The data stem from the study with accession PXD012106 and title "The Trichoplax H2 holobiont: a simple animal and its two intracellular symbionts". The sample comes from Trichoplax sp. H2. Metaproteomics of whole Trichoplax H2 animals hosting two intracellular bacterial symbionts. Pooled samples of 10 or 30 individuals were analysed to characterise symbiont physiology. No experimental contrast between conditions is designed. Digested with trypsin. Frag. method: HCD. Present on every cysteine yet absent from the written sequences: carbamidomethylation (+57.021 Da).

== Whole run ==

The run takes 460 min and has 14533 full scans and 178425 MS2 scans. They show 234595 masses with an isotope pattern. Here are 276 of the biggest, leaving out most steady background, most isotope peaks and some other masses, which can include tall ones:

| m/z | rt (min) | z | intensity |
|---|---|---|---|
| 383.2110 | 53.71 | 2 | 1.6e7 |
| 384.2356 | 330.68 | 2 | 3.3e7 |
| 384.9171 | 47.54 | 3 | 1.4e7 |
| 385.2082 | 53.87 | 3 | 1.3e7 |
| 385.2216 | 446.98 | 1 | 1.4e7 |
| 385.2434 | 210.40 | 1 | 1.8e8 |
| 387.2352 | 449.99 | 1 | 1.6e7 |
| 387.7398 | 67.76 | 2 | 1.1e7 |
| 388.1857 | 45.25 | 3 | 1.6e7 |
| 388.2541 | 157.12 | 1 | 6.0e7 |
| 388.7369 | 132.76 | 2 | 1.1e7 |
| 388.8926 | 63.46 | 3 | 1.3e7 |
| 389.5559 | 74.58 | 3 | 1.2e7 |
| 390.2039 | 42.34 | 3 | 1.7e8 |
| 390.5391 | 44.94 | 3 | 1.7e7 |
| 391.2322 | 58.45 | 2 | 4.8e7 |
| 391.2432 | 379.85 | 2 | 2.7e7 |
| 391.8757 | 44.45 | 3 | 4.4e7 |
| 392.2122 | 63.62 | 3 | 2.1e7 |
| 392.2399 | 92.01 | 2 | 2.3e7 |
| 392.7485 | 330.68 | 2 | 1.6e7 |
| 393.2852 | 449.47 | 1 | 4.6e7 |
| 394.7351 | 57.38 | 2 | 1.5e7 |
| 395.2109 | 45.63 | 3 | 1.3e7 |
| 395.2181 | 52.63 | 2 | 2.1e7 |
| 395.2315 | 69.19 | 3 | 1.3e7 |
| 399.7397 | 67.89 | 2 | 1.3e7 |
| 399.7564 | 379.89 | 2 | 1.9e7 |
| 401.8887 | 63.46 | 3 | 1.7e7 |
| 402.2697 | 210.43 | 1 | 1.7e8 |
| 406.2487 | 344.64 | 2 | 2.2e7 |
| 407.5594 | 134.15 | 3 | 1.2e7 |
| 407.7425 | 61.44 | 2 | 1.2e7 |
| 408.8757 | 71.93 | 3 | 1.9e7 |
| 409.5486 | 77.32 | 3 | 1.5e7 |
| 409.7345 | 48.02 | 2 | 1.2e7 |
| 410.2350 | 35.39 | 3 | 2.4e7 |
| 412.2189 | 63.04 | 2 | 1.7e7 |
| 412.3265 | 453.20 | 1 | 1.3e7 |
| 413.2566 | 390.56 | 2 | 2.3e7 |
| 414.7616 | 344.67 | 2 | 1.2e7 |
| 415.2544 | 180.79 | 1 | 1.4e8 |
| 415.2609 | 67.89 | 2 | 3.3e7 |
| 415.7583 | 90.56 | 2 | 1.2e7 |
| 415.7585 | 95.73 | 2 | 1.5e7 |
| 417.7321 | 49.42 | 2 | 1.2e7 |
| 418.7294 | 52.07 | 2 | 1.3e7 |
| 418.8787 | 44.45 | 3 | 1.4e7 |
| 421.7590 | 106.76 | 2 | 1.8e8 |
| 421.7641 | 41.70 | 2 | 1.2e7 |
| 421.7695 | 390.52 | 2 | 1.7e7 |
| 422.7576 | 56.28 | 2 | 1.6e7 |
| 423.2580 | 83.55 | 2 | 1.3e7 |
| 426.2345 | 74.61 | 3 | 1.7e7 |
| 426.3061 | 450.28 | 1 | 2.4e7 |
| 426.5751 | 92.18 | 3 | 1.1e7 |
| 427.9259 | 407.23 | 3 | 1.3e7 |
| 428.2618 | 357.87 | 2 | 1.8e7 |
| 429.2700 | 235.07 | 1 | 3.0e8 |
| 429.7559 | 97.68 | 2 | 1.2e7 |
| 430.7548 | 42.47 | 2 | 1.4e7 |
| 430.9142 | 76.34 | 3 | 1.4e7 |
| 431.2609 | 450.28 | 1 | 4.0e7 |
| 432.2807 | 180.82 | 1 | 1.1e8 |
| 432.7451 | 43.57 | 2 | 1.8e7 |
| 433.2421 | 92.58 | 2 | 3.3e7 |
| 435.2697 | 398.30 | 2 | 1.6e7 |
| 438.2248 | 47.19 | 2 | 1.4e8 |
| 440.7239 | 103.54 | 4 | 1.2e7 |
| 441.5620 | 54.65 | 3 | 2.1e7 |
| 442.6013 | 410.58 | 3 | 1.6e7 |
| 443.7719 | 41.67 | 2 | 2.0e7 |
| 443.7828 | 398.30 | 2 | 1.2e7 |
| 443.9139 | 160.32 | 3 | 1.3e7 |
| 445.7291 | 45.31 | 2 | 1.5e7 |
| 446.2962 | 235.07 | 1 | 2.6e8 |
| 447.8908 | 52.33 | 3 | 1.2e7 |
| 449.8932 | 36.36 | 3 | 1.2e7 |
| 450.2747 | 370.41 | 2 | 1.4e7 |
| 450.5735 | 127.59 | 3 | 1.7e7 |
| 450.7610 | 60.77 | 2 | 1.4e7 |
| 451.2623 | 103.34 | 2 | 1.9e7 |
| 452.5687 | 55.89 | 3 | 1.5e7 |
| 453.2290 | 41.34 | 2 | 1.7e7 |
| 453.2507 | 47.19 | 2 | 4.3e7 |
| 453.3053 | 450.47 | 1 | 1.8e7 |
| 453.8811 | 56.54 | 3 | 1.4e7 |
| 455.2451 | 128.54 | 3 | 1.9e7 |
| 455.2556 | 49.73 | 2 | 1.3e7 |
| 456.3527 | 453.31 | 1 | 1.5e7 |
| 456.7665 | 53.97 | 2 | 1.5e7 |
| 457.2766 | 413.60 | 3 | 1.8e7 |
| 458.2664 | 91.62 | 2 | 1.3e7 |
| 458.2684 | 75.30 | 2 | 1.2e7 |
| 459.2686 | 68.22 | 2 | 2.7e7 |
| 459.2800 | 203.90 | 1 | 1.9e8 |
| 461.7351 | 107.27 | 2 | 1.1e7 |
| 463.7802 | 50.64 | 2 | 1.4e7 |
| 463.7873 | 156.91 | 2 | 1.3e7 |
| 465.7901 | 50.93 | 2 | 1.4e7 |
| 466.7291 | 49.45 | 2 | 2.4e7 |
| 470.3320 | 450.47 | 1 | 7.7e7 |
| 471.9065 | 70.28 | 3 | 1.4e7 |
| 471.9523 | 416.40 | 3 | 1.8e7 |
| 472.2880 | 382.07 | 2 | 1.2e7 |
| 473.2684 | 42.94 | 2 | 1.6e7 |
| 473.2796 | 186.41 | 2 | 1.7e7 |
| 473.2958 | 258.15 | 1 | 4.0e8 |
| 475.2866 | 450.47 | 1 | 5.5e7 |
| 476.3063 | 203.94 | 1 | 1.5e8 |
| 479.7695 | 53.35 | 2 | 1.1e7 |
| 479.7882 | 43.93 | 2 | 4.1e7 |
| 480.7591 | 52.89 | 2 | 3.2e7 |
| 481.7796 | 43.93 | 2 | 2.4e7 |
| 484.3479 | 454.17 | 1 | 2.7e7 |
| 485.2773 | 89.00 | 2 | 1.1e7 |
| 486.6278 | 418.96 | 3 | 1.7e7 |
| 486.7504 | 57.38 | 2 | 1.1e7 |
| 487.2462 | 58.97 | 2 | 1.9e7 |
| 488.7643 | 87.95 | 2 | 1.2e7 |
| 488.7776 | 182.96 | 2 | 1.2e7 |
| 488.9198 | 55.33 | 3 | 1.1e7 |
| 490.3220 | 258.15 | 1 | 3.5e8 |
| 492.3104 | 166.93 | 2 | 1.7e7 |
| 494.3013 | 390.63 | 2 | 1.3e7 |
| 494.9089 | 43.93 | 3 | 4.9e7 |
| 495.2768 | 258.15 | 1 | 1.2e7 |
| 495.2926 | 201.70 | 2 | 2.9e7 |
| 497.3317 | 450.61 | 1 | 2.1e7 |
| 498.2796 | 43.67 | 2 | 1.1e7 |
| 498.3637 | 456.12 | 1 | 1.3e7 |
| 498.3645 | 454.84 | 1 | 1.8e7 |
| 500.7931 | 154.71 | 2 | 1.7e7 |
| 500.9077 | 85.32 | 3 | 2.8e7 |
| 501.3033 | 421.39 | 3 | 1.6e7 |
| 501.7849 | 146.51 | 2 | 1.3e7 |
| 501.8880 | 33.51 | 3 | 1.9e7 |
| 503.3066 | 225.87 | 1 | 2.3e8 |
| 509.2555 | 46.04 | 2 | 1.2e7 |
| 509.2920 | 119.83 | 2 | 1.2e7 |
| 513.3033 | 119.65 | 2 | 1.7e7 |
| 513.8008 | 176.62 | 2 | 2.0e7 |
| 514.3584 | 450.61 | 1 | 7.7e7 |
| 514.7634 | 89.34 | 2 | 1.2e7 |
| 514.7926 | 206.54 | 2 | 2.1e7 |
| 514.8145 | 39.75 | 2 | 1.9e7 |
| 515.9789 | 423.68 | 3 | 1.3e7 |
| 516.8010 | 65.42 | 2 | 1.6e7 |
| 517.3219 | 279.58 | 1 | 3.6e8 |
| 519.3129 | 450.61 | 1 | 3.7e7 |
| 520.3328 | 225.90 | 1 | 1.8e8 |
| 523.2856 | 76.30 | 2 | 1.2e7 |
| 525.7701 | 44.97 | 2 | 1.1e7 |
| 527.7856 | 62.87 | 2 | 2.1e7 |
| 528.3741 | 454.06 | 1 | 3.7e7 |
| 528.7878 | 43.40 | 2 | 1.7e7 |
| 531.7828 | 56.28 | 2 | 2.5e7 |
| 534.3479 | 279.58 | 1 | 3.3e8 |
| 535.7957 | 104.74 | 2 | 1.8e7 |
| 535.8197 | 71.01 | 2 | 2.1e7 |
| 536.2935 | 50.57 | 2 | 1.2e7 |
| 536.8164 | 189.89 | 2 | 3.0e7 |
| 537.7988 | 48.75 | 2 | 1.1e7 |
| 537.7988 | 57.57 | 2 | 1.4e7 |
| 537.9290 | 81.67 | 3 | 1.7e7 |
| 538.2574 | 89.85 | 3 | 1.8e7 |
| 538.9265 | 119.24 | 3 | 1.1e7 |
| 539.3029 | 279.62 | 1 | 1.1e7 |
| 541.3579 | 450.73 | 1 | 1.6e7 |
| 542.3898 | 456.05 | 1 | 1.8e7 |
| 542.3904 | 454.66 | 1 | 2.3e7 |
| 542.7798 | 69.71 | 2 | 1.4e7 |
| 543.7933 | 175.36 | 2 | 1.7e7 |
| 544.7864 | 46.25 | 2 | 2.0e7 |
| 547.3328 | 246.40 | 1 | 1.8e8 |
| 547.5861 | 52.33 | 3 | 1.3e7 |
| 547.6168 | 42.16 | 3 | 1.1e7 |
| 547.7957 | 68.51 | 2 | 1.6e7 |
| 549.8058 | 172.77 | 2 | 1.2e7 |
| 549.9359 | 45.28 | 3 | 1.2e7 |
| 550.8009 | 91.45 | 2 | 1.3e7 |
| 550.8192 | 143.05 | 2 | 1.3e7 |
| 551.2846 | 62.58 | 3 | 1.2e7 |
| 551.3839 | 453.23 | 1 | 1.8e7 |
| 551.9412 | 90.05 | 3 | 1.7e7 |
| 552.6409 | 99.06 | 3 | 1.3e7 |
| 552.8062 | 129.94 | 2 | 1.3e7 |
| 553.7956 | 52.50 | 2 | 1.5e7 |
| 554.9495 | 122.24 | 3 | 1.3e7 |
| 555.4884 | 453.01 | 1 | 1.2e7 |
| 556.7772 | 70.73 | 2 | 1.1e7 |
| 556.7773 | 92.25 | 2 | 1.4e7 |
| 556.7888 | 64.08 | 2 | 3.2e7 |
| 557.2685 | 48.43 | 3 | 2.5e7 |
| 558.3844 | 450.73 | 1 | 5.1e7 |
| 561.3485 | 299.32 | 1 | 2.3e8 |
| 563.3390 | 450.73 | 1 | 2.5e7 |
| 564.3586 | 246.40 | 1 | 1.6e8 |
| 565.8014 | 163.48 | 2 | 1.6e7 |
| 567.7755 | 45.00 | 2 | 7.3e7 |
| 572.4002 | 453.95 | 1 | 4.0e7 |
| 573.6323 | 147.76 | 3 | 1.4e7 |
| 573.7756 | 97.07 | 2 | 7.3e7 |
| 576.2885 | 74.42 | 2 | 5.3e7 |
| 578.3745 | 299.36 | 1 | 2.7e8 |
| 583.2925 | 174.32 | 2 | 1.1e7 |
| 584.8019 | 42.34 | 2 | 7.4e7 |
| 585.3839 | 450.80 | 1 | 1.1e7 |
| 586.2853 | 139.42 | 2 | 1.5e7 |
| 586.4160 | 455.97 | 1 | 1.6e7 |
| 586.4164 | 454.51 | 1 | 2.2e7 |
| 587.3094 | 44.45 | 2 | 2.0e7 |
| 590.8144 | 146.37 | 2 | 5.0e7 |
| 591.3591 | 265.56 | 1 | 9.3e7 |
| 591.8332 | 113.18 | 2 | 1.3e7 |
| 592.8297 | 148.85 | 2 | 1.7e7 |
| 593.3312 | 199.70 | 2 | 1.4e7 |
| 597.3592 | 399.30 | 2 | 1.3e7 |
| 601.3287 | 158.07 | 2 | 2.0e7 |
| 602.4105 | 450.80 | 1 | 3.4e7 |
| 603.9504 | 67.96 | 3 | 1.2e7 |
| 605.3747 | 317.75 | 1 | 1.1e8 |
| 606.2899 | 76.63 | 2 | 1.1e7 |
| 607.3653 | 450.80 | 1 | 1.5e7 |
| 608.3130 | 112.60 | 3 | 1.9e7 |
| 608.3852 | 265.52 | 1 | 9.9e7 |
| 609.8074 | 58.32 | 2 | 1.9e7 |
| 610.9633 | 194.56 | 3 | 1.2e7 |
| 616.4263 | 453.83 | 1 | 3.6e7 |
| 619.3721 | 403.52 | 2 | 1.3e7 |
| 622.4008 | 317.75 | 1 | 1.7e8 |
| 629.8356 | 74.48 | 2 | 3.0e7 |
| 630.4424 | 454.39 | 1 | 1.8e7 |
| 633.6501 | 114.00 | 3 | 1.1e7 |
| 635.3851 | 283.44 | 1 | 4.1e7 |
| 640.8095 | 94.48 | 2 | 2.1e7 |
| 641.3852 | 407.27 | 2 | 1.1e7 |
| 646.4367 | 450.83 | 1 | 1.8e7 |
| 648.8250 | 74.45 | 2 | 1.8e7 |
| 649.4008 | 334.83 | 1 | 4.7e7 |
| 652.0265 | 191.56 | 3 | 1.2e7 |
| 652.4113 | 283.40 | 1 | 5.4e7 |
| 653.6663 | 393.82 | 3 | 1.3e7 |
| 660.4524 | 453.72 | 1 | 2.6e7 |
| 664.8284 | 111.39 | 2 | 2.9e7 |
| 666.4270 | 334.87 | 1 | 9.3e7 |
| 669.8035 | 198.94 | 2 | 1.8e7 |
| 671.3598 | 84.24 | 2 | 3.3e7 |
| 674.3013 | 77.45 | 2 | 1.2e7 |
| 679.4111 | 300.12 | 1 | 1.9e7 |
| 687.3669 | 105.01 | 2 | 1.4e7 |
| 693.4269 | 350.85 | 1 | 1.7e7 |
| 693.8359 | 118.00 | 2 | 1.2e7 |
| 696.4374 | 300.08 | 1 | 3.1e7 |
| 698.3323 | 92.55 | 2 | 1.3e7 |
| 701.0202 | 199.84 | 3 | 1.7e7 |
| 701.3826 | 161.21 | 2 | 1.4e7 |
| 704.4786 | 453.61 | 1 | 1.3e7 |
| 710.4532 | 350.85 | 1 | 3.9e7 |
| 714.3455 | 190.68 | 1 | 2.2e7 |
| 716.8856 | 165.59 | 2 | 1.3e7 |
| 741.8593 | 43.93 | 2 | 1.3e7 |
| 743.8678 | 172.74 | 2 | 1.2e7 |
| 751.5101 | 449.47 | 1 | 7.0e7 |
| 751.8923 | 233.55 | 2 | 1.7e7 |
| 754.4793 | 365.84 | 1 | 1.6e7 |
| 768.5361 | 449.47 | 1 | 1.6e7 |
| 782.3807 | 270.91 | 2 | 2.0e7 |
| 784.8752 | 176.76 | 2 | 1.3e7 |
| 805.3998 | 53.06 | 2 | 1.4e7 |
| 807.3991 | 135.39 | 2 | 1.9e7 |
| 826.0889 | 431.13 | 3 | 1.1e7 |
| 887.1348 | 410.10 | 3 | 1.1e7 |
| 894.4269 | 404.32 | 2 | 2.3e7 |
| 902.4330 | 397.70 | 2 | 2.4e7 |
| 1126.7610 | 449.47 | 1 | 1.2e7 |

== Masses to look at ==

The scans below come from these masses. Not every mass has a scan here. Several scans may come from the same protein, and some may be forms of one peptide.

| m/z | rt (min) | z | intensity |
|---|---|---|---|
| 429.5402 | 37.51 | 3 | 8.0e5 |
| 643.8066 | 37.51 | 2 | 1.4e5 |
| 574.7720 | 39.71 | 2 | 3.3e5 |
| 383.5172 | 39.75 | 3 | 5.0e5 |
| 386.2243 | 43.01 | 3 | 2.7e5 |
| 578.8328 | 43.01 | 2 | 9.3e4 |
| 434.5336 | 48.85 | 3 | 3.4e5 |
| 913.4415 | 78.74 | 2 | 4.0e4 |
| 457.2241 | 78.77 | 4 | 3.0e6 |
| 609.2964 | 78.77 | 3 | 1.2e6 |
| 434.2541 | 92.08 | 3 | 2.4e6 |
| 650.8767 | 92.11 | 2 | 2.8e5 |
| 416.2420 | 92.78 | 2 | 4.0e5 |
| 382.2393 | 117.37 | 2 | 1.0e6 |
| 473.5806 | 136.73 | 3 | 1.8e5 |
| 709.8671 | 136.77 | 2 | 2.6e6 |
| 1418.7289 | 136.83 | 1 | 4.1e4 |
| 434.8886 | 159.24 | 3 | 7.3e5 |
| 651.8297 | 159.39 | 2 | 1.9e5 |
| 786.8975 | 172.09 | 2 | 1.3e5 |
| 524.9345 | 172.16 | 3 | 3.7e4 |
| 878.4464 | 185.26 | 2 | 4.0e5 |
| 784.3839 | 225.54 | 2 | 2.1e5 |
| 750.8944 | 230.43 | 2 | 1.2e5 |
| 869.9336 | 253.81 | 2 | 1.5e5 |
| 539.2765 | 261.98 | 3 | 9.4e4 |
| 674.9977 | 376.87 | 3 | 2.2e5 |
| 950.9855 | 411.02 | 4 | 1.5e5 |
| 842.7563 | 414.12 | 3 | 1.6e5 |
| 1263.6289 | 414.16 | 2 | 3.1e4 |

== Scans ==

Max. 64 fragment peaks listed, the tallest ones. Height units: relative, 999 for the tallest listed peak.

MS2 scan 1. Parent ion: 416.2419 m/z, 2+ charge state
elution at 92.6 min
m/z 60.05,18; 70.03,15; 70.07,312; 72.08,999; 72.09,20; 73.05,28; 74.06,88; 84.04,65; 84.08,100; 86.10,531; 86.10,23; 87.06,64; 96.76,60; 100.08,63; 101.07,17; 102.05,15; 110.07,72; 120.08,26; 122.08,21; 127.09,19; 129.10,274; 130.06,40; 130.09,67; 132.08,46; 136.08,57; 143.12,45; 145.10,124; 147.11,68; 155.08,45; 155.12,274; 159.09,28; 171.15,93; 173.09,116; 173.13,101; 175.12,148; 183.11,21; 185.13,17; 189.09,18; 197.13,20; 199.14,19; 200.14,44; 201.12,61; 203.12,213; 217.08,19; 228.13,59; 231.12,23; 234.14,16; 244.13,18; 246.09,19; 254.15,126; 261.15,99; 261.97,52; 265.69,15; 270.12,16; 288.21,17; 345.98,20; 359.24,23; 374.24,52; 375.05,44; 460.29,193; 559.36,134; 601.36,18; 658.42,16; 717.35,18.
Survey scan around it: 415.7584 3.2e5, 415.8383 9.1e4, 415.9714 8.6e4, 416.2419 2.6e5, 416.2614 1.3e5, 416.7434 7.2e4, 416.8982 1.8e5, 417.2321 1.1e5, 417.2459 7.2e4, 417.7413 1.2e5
Ranking:
#1 VMNIINK (90%)
From: STI1 domain-containing protein (TRIADDRAFT_37729, B3RY90, Trichoplax adhaerens)
Peak identities: 147.11 (y1); 261.15 (y2); 374.24 (y3); 601.36 (y5); 231.12 (b2); 129.10 (y1-H2O); 130.09 (y1-NH3); 244.13 (y2-NH3); 203.12 (a2); 72.08 (immonium V); 84.08 (immonium K-NH3); 86.10 (immonium L/I); 87.06 (immonium N)

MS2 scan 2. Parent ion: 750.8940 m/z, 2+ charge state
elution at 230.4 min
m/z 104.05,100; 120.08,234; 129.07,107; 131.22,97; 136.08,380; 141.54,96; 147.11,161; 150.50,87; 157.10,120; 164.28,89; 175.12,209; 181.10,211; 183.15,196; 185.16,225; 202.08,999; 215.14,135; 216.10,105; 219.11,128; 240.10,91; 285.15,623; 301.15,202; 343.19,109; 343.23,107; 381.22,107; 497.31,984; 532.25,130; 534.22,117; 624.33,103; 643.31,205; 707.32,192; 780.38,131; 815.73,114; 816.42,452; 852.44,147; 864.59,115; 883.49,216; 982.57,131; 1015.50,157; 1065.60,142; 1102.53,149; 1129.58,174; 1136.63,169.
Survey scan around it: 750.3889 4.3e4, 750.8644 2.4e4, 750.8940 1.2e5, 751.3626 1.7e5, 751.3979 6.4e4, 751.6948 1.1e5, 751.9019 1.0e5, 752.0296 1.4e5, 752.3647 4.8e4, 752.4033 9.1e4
Ranking:
#1 SNVAM(ox)VSLWPGPVK (98%)
From: Dehydrogenase/reductase SDR family member 1 (TRIADDRAFT_23710, B3RV93, Trichoplax adhaerens)
Peak identities: 147.11 (y1); 343.23 (y3); 497.31 (y5); 883.49 (y8); 982.57 (y9); 202.08 (b2); 301.15 (b3); 1065.60 (y10-CH4SO); 285.15 (internal NVA); 104.05 (immonium M)

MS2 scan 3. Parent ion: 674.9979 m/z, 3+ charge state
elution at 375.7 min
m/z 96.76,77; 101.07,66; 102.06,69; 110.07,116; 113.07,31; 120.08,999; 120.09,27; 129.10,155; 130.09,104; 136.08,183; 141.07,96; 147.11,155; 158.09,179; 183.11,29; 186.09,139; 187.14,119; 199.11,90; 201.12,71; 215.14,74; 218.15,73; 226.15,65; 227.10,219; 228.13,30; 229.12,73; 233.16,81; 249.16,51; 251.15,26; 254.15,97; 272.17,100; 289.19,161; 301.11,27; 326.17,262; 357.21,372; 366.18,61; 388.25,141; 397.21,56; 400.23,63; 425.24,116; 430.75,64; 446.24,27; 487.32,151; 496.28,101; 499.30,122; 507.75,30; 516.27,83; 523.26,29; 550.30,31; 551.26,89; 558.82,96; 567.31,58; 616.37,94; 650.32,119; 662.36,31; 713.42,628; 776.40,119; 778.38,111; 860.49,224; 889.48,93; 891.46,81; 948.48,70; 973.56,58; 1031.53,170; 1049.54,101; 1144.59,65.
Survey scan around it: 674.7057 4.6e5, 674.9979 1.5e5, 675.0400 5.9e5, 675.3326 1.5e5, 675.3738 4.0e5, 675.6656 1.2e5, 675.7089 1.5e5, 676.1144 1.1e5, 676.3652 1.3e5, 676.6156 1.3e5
Ranking:
#1 IDFSEDAQEVLNYVQPR (90%)
From: STI1 domain-containing protein (TRIADDRAFT_37729, B3RY90, Trichoplax adhaerens)
Peak identities: 272.17 (y2); 400.23 (y3); 499.30 (y4); 662.36 (y5); 776.40 (y6); 889.48 (y7); 229.12 (b2); 158.09 (y1-NH3); 550.30 (y9-H2O++); 201.12 (a2); 101.07 (immonium Q); 102.06 (immonium E); 120.08 (immonium F); 136.08 (immonium Y)
Looks chimeric with: NADLHVQLGTLFPEVVAAK/3 at m/z 674.71, with 147.11 (y1); 186.09 (b2); 218.15 (y2); 289.19 (y3); 301.11 (b3); 388.25 (y4); 487.32 (y5); 551.26 (b5); 616.37 (y6); 650.32 (b6); 713.42 (y7); 778.38 (b7); 860.49 (y8); 948.48 (b9); 1049.54 (b10)

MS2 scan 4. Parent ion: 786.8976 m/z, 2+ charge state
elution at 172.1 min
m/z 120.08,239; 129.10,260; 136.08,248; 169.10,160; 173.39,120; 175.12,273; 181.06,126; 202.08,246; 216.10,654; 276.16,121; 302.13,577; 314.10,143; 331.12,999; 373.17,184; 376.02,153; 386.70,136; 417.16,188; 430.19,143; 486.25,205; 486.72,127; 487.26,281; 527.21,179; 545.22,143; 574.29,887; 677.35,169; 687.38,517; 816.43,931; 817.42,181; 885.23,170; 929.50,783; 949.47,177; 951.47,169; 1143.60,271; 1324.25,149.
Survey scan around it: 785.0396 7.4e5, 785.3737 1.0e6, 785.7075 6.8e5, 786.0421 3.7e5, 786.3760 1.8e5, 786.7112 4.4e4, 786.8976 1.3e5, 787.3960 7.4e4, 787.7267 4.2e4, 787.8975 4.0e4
Ranking:
#1 SQDVDVIEISPSQR (99%)
From: Protein kinase domain-containing protein (TRIADDRAFT_57838, B3S1P7, Trichoplax adhaerens)
Peak identities: 175.12 (y1); 487.26 (y4); 574.29 (y5); 687.38 (y6); 816.43 (y7); 929.50 (y8); 1143.60 (y10); 216.10 (b2); 331.12 (b3); 430.19 (b4); 545.22 (b5); 314.10 (b3-NH3); 527.21 (b5-H2O)

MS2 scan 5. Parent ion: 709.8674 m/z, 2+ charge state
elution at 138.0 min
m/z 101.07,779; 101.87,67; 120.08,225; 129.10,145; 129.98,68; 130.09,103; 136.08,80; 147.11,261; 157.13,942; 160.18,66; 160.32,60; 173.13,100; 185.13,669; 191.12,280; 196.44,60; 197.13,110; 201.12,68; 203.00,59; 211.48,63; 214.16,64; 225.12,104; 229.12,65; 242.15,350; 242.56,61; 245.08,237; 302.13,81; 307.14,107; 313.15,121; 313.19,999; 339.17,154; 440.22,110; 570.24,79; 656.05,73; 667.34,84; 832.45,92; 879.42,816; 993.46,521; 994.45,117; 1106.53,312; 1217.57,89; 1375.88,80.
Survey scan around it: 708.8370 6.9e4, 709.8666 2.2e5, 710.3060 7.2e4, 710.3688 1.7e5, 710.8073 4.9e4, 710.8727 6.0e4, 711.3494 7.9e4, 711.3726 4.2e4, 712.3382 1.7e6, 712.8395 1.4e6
Ranking:
#1 AIQLNPDSAQAYK (99%)
From: STI1 domain-containing protein (TRIADDRAFT_37729, B3RY90, Trichoplax adhaerens)
Peak identities: 147.11 (y1); 667.34 (y6); 879.42 (y8); 440.22 (y8++); 993.46 (y9); 1106.53 (y10); 185.13 (b2); 313.19 (b3); 129.10 (y1-H2O); 130.09 (y1-NH3); 1217.57 (y11-NH3); 157.13 (a2); 214.16 (internal IQ-CO); 242.15 (internal IQ); 101.07 (immonium Q); 136.08 (immonium Y)

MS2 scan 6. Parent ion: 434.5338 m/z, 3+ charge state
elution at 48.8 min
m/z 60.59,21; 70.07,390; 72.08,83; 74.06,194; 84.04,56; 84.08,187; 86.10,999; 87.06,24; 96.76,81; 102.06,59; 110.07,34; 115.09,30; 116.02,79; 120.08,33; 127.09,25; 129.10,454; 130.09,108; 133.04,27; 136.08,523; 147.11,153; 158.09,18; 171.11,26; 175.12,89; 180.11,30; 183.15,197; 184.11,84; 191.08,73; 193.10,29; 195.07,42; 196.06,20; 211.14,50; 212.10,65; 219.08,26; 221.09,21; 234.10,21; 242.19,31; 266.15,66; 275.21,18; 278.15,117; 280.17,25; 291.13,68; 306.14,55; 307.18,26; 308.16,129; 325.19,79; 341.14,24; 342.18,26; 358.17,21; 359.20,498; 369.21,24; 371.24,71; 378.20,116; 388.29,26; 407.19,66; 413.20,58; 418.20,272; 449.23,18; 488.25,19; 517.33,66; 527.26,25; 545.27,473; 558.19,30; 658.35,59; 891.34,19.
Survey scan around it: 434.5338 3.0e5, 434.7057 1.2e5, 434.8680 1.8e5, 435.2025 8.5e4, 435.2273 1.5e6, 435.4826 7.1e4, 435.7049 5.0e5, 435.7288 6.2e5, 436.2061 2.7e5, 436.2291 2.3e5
Ranking:
#1 M(ox)AADCGYELKK (99%)
From: Dehydrogenase/reductase SDR family member 1 (TRIADDRAFT_23710, B3RV93, Trichoplax adhaerens)
Peak identities: 147.11 (y1); 74.06 (y1++); 275.21 (y2); 388.29 (y3); 517.33 (y4); 369.21 (y6++); 449.23 (y7++); 219.08 (b2); 129.10 (y1-H2O); 130.09 (y1-NH3); 341.14 (b4-CH4SO); 191.08 (a2); 413.20 (precursor-CH4SO+++); 84.04 (immonium E-H2O); 84.08 (immonium K-NH3); 86.10 (immonium L/I); 102.06 (immonium E); 133.04 (immonium C(cam)); 136.08 (immonium Y)
Looks chimeric with: NPIGEPSR/2 at m/z 435.23, with 175.12 (y1); 212.10 (b2); 325.19 (b3); 359.20 (y3); 488.25 (y4); 545.27 (y5); 658.35 (y6)

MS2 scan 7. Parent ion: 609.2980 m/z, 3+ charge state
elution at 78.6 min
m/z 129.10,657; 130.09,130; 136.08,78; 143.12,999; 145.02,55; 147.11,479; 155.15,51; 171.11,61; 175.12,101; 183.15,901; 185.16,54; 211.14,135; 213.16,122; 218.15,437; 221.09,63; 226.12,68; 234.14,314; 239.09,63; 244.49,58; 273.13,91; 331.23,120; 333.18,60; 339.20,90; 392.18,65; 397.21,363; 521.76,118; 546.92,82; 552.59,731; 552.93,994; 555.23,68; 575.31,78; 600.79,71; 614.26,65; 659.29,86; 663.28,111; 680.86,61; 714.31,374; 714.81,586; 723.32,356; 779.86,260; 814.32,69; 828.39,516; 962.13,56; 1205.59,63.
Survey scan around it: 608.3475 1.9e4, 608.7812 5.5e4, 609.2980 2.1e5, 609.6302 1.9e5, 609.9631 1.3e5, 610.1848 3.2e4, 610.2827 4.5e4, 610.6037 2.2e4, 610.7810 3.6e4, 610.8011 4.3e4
Ranking:
#1 GIPIQCDHSKDEDIAK (99%)
From: Dehydrogenase/reductase SDR family member 1 (TRIADDRAFT_23710, B3RV93, Trichoplax adhaerens)
Peak identities: 147.11 (y1); 218.15 (y2); 331.23 (y3); 575.31 (y5); 521.76 (y9++); 659.29 (y11++); 723.32 (y12++); 779.86 (y13++); 828.39 (y14++); 552.59 (y14+++); 171.11 (b2); 129.10 (y1-H2O); 130.09 (y1-NH3); 714.31 (y12-H2O++); 714.81 (y12-NH3++); 143.12 (a2); 183.15 (internal IP-CO); 211.14 (internal IP); 339.20 (internal PIQ); 614.26 (internal PIQCD); 552.93 (y14+++ M+1)

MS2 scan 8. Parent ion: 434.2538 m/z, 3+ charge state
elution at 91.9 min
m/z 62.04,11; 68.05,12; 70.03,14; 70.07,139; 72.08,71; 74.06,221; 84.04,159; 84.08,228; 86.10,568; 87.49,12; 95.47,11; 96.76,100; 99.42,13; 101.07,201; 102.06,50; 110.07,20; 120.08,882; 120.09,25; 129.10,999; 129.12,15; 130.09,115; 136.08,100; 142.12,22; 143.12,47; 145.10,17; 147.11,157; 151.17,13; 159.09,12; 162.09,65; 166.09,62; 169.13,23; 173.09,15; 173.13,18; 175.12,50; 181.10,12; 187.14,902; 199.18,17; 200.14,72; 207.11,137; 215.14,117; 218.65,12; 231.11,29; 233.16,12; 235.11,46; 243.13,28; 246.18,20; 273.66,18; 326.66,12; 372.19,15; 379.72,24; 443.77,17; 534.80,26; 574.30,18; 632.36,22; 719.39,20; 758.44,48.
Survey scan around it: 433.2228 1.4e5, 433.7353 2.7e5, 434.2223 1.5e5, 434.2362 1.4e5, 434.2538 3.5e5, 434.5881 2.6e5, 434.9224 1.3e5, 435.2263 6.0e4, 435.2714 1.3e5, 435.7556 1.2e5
Ranking:
#1 TLEAKPGLSGSLK (90%)
From: Dehydrogenase/reductase SDR family member 1 (TRIADDRAFT_23710, B3RV93, Trichoplax adhaerens)
Peak identities: 147.11 (y1); 74.06 (y1++); 758.44 (y8); 379.72 (y8++); 443.77 (y9++); 215.14 (b2); 129.10 (y1-H2O); 130.09 (y1-NH3); 534.80 (y11-H2O++); 187.14 (a2); 70.07 (immonium P); 84.04 (immonium E-H2O); 84.08 (immonium K-NH3); 86.10 (immonium L/I); 102.06 (immonium E)

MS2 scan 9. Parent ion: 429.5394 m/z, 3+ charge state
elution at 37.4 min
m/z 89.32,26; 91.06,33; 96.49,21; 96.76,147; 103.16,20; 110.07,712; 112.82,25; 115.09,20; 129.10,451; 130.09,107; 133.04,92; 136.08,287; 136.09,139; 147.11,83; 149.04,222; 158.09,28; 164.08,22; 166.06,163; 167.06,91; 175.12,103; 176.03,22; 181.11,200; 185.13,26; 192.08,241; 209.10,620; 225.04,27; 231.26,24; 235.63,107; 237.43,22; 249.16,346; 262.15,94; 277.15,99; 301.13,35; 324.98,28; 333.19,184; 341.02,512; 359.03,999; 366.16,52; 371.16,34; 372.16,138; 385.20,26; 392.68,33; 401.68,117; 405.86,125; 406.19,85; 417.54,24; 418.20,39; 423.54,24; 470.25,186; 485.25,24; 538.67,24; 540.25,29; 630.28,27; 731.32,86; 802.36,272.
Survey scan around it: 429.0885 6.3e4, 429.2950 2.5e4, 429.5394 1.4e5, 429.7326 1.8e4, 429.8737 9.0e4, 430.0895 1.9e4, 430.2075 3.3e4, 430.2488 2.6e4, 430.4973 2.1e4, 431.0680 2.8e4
Ranking:
#1 AHYIATCHASR (99%)
From: Dehydrogenase/reductase SDR family member 1 (TRIADDRAFT_23710, B3RV93, Trichoplax adhaerens)
Peak identities: 175.12 (y1); 262.15 (y2); 333.19 (y3); 470.25 (y4); 235.63 (y4++); 630.28 (y5); 731.32 (y6); 366.16 (y6++); 802.36 (y7); 401.68 (y7++); 405.86 (y10+++); 209.10 (b2); 372.16 (b3); 485.25 (b4); 158.09 (y1-NH3); 392.68 (y7-H2O++); 181.11 (a2); 185.13 (internal IA); 249.16 (internal YI-CO); 277.15 (internal YI); 301.13 (internal HY); 110.07 (immonium H); 133.04 (immonium C(cam)); 136.08 (immonium Y)

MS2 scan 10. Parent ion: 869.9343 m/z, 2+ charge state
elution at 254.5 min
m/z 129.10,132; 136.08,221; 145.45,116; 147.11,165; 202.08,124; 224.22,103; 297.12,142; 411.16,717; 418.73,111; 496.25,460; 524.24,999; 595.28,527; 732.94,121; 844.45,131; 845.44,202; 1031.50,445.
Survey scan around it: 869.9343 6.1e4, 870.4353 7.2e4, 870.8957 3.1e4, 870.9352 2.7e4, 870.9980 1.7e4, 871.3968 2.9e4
Ranking:
#1 (pyro)-QNANIALADGNIDEGIK (90%)
From: STI1 domain-containing protein (TRIADDRAFT_37729, B3RY90, Trichoplax adhaerens)
Peak identities: 147.11 (y1); 845.44 (y8); 1031.50 (y10); 297.12 (b3); 411.16 (b4); 524.24 (b5); 595.28 (b6); 129.10 (y1-H2O); 496.25 (a5)

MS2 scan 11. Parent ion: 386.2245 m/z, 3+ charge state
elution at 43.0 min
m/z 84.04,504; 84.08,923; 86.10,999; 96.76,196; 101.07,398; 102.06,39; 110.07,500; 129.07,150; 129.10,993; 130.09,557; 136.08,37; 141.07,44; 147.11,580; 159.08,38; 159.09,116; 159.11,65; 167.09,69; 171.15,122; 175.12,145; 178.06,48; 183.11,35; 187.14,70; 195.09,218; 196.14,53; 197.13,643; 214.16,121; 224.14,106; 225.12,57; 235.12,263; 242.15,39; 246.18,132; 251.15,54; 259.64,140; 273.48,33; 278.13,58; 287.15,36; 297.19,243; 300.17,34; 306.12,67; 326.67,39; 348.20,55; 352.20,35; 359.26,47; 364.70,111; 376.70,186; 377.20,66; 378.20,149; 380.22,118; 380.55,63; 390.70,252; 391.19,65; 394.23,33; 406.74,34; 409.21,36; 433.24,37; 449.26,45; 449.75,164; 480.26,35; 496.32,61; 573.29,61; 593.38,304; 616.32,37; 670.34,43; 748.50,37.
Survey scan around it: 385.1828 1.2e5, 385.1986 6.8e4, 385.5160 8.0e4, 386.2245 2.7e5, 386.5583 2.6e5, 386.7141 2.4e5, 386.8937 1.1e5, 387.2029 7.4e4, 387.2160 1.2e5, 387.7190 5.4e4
Ranking:
#1 QLQGHPHIVK (99%)
From: Protein kinase domain-containing protein (TRIADDRAFT_57838, B3S1P7, Trichoplax adhaerens)
Peak identities: 147.11 (y1); 246.18 (y2); 359.26 (y3); 496.32 (y4); 593.38 (y5); 297.19 (y5++); 394.23 (y7++); 242.15 (b2); 129.10 (y1-H2O); 130.09 (y1-NH3); 449.75 (y8-NH3++); 224.14 (b2-H2O); 225.12 (b2-NH3); 352.20 (b3-H2O); 409.21 (b4-H2O); 390.70 (b7-H2O++); 391.19 (b7-NH3++); 101.07 (a1); 214.16 (a2); 380.22 (precursor-H2O+++); 380.55 (precursor-NH3+++); 167.09 (internal GH-CO); 195.09 (internal GH); 235.12 (internal HP); 251.15 (internal HI); 348.20 (internal PHI); 84.04 (immonium Q-NH3); 84.08 (immonium K-NH3); 86.10 (immonium L/I); 110.07 (immonium H)

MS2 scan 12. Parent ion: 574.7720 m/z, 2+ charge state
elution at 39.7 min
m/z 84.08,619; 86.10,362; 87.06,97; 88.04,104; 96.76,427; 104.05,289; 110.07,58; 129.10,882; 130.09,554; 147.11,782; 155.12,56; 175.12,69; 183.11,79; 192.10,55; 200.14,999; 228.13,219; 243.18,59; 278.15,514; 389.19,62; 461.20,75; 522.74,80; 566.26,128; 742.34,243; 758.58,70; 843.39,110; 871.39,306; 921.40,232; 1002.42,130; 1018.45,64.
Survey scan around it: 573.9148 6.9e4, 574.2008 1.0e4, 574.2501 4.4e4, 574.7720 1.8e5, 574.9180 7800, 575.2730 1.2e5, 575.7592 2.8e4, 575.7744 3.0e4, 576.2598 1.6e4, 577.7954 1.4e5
Ranking:
#1 NLNERDEMK (98%)
From: Dehydrogenase/reductase SDR family member 1 (TRIADDRAFT_23710, B3RV93, Trichoplax adhaerens)
Peak identities: 147.11 (y1); 278.15 (y2); 921.40 (y7); 461.20 (y7++); 228.13 (b2); 742.34 (b6); 871.39 (b7); 1002.42 (b8); 129.10 (y1-H2O); 130.09 (y1-NH3); 389.19 (y3-H2O); 87.06 (a1); 200.14 (a2); 843.39 (a7); 566.26 (precursor-NH3++); 84.08 (immonium K-NH3); 86.10 (immonium L/I); 88.04 (immonium D); 104.05 (immonium M)

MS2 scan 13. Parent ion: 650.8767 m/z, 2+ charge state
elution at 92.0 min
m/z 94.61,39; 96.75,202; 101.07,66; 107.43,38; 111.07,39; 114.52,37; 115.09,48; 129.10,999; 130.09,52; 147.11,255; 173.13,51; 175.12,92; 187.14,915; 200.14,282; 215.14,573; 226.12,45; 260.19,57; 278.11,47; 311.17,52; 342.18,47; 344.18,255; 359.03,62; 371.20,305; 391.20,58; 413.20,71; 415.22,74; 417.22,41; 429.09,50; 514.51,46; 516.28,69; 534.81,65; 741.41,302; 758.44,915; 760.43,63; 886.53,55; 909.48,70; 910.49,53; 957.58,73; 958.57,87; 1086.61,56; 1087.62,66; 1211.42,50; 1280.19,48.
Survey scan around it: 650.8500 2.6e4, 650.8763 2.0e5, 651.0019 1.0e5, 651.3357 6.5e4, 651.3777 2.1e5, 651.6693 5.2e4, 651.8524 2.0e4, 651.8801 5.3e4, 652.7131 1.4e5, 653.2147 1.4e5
The same neutral mass as scan 8, at another charge and at about the same time. Shared peaks include that scan's b2, y1 and y8.
Ranking:
#1 TLEAKPGLSGSLK (99%)
From: Dehydrogenase/reductase SDR family member 1 (TRIADDRAFT_23710, B3RV93, Trichoplax adhaerens)
Peak identities: 147.11 (y1); 260.19 (y2); 758.44 (y8); 886.53 (y9); 957.58 (y10); 1086.61 (y11); 215.14 (b2); 344.18 (b3); 415.22 (b4); 129.10 (y1-H2O); 130.09 (y1-NH3); 741.41 (y8-NH3); 534.81 (y11-H2O++); 187.14 (a2); 200.14 (internal AK); 958.57 (y10 M+1); 1087.62 (y11 M+1)

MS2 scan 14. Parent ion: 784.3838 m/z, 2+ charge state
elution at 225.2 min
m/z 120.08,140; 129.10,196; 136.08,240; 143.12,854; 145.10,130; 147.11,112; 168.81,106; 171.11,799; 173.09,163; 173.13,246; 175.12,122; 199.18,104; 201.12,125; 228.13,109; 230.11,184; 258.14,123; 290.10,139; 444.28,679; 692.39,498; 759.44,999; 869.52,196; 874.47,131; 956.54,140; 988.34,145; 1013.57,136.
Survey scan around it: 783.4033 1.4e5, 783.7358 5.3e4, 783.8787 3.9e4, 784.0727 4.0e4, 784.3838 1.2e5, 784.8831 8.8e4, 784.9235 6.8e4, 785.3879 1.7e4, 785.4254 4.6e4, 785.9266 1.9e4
Ranking:
#1 AVSSDSFDPFAPTVK (90%)
From: Protein kinase domain-containing protein (TRIADDRAFT_57838, B3S1P7, Trichoplax adhaerens)
Peak identities: 147.11 (y1); 444.28 (y4); 759.44 (y7); 874.47 (y8); 171.11 (b2); 258.14 (b3); 129.10 (y1-H2O); 143.12 (a2); 173.13 (internal TV-CO); 201.12 (internal TV); 290.10 (internal SSD); 120.08 (immonium F)

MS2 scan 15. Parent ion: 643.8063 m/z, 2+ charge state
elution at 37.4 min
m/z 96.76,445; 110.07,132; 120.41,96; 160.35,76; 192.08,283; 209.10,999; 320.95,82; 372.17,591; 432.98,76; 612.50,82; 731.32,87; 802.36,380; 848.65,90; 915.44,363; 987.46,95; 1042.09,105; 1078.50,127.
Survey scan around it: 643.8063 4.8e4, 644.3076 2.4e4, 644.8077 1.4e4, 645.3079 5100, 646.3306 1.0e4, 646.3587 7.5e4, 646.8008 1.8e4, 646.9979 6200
Same neutral mass as scan 9, in a different charge state and at about the same time. Shared peaks include scan 9's b2, b3, y6 and y7.
Ranking:
#1 AHYIATCHASR (90%)
From: Dehydrogenase/reductase SDR family member 1 (TRIADDRAFT_23710, B3RV93, Trichoplax adhaerens)
Peak identities: 731.32 (y6); 802.36 (y7); 915.44 (y8); 1078.50 (y9); 209.10 (b2); 372.17 (b3); 110.07 (immonium H)

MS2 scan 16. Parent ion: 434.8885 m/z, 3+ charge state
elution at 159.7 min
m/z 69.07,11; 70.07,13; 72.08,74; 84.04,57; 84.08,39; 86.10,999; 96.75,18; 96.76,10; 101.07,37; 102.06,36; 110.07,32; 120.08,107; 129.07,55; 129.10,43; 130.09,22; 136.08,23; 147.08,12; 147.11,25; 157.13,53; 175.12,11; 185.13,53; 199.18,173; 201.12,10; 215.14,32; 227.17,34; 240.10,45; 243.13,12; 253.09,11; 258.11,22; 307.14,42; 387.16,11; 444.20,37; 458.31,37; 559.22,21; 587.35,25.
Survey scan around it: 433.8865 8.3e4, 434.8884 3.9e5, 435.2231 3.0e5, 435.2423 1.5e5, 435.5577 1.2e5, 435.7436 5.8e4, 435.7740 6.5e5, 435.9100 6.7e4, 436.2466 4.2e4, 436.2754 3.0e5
Ranking:
#1 LLEQFIDHCK (98%)
From: STI1 domain-containing protein (TRIADDRAFT_37729, B3RY90, Trichoplax adhaerens)
Peak identities: 147.11 (y1); 307.14 (y2); 444.20 (y3); 559.22 (y4); 227.17 (b2); 129.10 (y1-H2O); 130.09 (y1-NH3); 199.18 (a2); 215.14 (internal LE-CO); 240.10 (internal EQ-H2O); 243.13 (internal LE); 253.09 (internal DH); 258.11 (internal EQ); 84.04 (immonium E-H2O); 84.08 (immonium K-NH3); 86.10 (immonium L/I); 101.07 (immonium Q); 102.06 (immonium E); 110.07 (immonium H); 120.08 (immonium F)

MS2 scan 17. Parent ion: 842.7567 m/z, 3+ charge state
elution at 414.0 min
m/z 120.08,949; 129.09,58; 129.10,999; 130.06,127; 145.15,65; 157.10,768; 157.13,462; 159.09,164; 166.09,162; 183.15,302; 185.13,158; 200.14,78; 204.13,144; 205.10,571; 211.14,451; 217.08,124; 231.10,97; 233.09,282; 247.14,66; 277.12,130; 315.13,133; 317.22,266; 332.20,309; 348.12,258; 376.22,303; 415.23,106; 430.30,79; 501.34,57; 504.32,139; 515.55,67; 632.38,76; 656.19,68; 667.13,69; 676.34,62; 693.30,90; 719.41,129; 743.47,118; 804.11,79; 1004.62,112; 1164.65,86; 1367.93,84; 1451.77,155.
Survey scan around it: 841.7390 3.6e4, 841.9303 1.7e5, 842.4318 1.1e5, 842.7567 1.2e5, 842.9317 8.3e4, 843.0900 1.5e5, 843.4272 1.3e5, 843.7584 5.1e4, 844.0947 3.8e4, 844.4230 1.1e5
Ranking:
#1 AIFVELNEAWTEFEQSGAKPLF (90%)
From: Protein kinase domain-containing protein (TRIADDRAFT_57838, B3S1P7, Trichoplax adhaerens)
Peak identities: 166.09 (y1); 376.22 (y3); 504.32 (y4); 632.38 (y6); 719.41 (y7); 185.13 (b2); 332.20 (b3); 415.23 (y8-H2O++); 157.13 (a2); 315.13 (internal NEA); 120.08 (immonium F); 159.09 (immonium W)
Looks chimeric with: TMDTACFIIEALLGK/2 at m/z 841.93, with 204.13 (y2); 233.09 (b2); 317.22 (y3); 348.12 (b3); 430.30 (y4); 501.34 (y5)

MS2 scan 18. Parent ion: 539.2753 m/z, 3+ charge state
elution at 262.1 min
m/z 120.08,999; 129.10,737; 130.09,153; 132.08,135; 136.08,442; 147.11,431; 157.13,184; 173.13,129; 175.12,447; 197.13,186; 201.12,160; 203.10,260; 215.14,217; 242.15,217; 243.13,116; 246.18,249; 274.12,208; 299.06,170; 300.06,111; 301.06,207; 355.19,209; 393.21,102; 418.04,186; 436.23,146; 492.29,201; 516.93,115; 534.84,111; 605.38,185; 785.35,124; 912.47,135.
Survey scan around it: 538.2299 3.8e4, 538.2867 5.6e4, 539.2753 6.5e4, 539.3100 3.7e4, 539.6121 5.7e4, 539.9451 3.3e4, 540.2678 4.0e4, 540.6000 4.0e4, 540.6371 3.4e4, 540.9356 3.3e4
Ranking: unidentified

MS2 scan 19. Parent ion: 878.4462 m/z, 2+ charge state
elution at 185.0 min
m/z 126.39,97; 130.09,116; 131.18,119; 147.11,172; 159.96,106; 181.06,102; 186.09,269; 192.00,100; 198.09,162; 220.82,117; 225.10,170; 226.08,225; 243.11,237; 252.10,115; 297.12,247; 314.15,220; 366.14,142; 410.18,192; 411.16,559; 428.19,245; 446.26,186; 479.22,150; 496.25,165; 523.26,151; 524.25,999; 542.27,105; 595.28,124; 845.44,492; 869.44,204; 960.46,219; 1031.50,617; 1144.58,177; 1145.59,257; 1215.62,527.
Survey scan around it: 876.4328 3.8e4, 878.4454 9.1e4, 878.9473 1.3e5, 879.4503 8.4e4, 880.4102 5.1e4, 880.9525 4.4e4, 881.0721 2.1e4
Relative to scan 10, the neutral mass is about 17.02 Da heavier. Shared peaks include scan 10's y1, y8 and y10. Shifted by that mass: scan 10's b3 to 314.15, b4 to 428.19.
Ranking:
#1 QNANIALADGNIDEGIK (99%)
From: STI1 domain-containing protein (TRIADDRAFT_37729, B3RY90, Trichoplax adhaerens)
Peak identities: 147.11 (y1); 446.26 (y4); 845.44 (y8); 960.46 (y9); 1031.50 (y10); 1144.58 (y11); 1215.62 (y12); 243.11 (b2); 314.15 (b3); 428.19 (b4); 130.09 (y1-NH3); 225.10 (b2-H2O); 226.08 (b2-NH3); 297.12 (b3-NH3); 410.18 (b4-H2O); 411.16 (b4-NH3); 523.26 (b5-H2O); 524.25 (b5-NH3); 595.28 (b6-NH3); 869.44 (precursor-H2O++); 186.09 (internal NA)

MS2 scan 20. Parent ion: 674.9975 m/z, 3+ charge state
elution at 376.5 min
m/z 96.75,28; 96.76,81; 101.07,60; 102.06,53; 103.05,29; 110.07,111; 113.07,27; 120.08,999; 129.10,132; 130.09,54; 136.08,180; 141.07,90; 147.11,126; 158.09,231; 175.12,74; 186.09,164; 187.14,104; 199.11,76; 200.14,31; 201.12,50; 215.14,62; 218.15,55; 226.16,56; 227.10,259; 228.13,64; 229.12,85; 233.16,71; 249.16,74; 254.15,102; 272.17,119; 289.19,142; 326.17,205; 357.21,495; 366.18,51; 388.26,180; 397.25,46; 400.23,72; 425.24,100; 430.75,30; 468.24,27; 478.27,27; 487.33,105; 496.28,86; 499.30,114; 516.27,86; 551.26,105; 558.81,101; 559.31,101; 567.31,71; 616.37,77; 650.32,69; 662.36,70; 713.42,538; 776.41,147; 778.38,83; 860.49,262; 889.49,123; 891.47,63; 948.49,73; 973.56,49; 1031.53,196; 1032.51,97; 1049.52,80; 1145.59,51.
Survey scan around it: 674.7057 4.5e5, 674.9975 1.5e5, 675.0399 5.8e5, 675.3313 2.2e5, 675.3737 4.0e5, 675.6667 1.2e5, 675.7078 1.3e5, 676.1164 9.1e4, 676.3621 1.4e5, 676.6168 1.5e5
The same precursor as scan 3. Recurring here: that scan's b2, y2, y3, y4, y5, y6 and y7.
Ranking:
#1 IDFSEDAQEVLNYVQPR (99%)
From: STI1 domain-containing protein (TRIADDRAFT_37729, B3RY90, Trichoplax adhaerens)
Peak identities: 175.12 (y1); 272.17 (y2); 400.23 (y3); 499.30 (y4); 662.36 (y5); 776.41 (y6); 889.49 (y7); 559.31 (y9++); 229.12 (b2); 158.09 (y1-NH3); 201.12 (a2); 101.07 (immonium Q); 102.06 (immonium E); 120.08 (immonium F); 136.08 (immonium Y)
Looks chimeric with: NADLHVQLGTLFPEVVAAK/3 at m/z 674.71, with 147.11 (y1); 186.09 (b2); 218.15 (y2); 289.19 (y3); 388.26 (y4); 487.33 (y5); 551.26 (b5); 616.37 (y6); 650.32 (b6); 713.42 (y7); 778.38 (b7); 860.49 (y8); 891.47 (b8); 948.49 (b9)

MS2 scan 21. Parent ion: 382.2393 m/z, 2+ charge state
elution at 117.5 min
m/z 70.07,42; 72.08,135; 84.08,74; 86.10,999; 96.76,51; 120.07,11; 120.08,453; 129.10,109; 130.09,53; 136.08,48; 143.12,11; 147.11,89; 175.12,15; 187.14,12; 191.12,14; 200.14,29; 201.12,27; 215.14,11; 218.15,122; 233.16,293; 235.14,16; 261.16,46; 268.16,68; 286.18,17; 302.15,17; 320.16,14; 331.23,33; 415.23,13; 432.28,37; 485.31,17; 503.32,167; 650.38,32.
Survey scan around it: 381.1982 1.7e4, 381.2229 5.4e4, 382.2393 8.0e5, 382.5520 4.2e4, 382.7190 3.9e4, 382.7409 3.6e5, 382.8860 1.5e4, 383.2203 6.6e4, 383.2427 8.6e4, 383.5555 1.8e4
Ranking:
#1 LFATIAK (98%)
From: Dehydrogenase/reductase SDR family member 1 (TRIADDRAFT_23710, B3RV93, Trichoplax adhaerens)
Peak identities: 147.11 (y1); 218.15 (y2); 331.23 (y3); 432.28 (y4); 503.32 (y5); 650.38 (y6); 261.16 (b2); 129.10 (y1-H2O); 130.09 (y1-NH3); 200.14 (y2-H2O); 201.12 (y2-NH3); 485.31 (y5-H2O); 415.23 (b4-H2O); 233.16 (a2); 187.14 (internal TI-CO); 215.14 (internal TI); 268.16 (internal ATI-H2O); 286.18 (internal ATI); 302.15 (internal FAT-H2O); 320.16 (internal FAT); 84.08 (immonium K-NH3); 86.10 (immonium L/I); 120.08 (immonium F)

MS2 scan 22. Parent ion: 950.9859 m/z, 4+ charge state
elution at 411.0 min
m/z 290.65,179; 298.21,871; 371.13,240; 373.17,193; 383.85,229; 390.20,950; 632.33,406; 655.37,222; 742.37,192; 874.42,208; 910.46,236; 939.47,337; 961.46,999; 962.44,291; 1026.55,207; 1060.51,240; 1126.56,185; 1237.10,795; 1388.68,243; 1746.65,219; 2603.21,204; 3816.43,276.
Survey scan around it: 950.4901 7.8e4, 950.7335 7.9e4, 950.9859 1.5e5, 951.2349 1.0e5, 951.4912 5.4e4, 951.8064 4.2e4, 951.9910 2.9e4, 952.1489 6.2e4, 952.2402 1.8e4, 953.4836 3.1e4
Ranking:
#1 ALLLEDIEEVTTPLYRPPEMIDLWSNQEINEK as its M+2 isotope (55%)
#2 none of these (45%)
From: Protein kinase domain-containing protein (TRIADDRAFT_57838, B3S1P7, Trichoplax adhaerens), if the peptide is right
Peak identities: 390.20 (y3); 632.33 (y5); 874.42 (y7); 961.46 (y8); 298.21 (b3); 655.37 (b6); 373.17 (y3-NH3); 742.37 (y6-H2O)

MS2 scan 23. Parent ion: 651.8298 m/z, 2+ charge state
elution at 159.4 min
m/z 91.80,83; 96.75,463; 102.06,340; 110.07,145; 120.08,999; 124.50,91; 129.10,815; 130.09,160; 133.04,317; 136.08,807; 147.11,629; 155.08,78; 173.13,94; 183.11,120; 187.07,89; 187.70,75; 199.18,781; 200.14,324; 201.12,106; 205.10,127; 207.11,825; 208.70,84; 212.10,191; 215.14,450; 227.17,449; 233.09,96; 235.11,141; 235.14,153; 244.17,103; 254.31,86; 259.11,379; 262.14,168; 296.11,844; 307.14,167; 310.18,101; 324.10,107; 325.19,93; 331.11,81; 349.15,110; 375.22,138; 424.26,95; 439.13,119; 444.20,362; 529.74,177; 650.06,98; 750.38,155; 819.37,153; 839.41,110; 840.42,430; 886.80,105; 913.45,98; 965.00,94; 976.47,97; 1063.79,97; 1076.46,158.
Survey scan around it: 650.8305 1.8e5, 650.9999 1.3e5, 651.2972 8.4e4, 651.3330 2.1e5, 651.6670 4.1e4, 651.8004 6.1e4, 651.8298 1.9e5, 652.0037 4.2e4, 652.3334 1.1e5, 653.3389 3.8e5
Same neutral mass as scan 16, in a different charge state and at about the same time. Recurring here: that scan's b2, y1, y2 and y3.
Ranking:
#1 LLEQFIDHCK (99%)
From: STI1 domain-containing protein (TRIADDRAFT_37729, B3RY90, Trichoplax adhaerens)
Peak identities: 147.11 (y1); 307.14 (y2); 444.20 (y3); 819.37 (y6); 1076.46 (y8); 227.17 (b2); 129.10 (y1-H2O); 130.09 (y1-NH3); 529.74 (y8-H2O++); 199.18 (a2); 102.06 (immonium E); 110.07 (immonium H); 120.08 (immonium F); 133.04 (immonium C(cam))

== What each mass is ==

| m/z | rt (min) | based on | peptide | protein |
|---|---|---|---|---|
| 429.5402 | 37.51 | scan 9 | AHYIATCHASR | Dehydrogenase/reductase SDR family member 1 (B3RV93) |
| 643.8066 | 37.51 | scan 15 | AHYIATCHASR | Dehydrogenase/reductase SDR family member 1 (B3RV93) |
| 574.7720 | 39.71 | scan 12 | NLNERDEMK | Dehydrogenase/reductase SDR family member 1 (B3RV93) |
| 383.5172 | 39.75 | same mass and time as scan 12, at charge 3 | NLNERDEMK | Dehydrogenase/reductase SDR family member 1 (B3RV93) |
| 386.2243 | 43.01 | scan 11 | QLQGHPHIVK | Protein kinase domain-containing protein (B3S1P7) |
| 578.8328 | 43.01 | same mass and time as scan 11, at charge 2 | QLQGHPHIVK | Protein kinase domain-containing protein (B3S1P7) |
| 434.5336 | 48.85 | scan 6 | M(ox)AADCGYELKK | Dehydrogenase/reductase SDR family member 1 (B3RV93) |
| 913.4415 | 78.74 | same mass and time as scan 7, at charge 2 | GIPIQCDHSKDEDIAK | Dehydrogenase/reductase SDR family member 1 (B3RV93) |
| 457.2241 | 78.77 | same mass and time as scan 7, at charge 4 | GIPIQCDHSKDEDIAK | Dehydrogenase/reductase SDR family member 1 (B3RV93) |
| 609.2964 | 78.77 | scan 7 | GIPIQCDHSKDEDIAK | Dehydrogenase/reductase SDR family member 1 (B3RV93) |
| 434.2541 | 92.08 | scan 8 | TLEAKPGLSGSLK | Dehydrogenase/reductase SDR family member 1 (B3RV93) |
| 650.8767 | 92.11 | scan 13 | TLEAKPGLSGSLK | Dehydrogenase/reductase SDR family member 1 (B3RV93) |
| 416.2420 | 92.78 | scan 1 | VMNIINK | STI1 domain-containing protein (B3RY90) |
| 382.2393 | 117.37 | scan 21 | LFATIAK | Dehydrogenase/reductase SDR family member 1 (B3RV93) |
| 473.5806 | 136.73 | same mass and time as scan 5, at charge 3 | AIQLNPDSAQAYK | STI1 domain-containing protein (B3RY90) |
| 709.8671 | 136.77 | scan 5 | AIQLNPDSAQAYK | STI1 domain-containing protein (B3RY90) |
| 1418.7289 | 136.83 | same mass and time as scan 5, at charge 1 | AIQLNPDSAQAYK | STI1 domain-containing protein (B3RY90) |
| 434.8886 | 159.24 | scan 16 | LLEQFIDHCK | STI1 domain-containing protein (B3RY90) |
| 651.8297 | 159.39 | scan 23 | LLEQFIDHCK | STI1 domain-containing protein (B3RY90) |
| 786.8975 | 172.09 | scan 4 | SQDVDVIEISPSQR | Protein kinase domain-containing protein (B3S1P7) |
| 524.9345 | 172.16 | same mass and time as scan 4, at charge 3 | SQDVDVIEISPSQR | Protein kinase domain-containing protein (B3S1P7) |
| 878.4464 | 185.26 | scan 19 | QNANIALADGNIDEGIK | STI1 domain-containing protein (B3RY90) |
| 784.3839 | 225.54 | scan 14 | AVSSDSFDPFAPTVK | Protein kinase domain-containing protein (B3S1P7) |
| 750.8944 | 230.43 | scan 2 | SNVAM(ox)VSLWPGPVK | Dehydrogenase/reductase SDR family member 1 (B3RV93) |
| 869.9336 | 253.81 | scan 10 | (pyro)-QNANIALADGNIDEGIK | STI1 domain-containing protein (B3RY90) |
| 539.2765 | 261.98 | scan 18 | no label | - |
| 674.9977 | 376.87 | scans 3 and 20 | IDFSEDAQEVLNYVQPR | STI1 domain-containing protein (B3RY90) |
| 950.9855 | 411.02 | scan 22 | ALLLEDIEEVTTPLYRPPEMIDLWSNQEINEK as its M+2 isotope (uncertain) | Protein kinase domain-containing protein (B3S1P7), if the peptide is right |
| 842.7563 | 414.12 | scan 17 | AIFVELNEAWTEFEQSGAKPLF | Protein kinase domain-containing protein (B3S1P7) |
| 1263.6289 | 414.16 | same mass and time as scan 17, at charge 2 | AIFVELNEAWTEFEQSGAKPLF | Protein kinase domain-containing protein (B3S1P7) |

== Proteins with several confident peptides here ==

- Scans 1, 3, 5, 10, 16, 19, 20 and 23: 5 peptides of STI1 domain-containing protein (TRIADDRAFT_37729, B3RY90, Trichoplax adhaerens). These scans cover residues 10-19, 124-140, 179-191, 216-232 and 400-406 of its 415 residues.
- Scans 2, 6, 7, 8, 9, 12, 13, 15 and 21: 7 peptides of Dehydrogenase/reductase SDR family member 1 (TRIADDRAFT_23710, B3RV93, Trichoplax adhaerens). These scans cover residues 39-51, 64-86, 132-142, 179-203 and 210-218 of its 309 residues.
- Scans 4, 11, 14 and 17: 4 peptides of Protein kinase domain-containing protein (TRIADDRAFT_57838, B3S1P7, Trichoplax adhaerens). These scans cover residues 7-16, 451-464, 823-837 and 1140-1161 of its 1161 residues. Scan 22 may belong here too.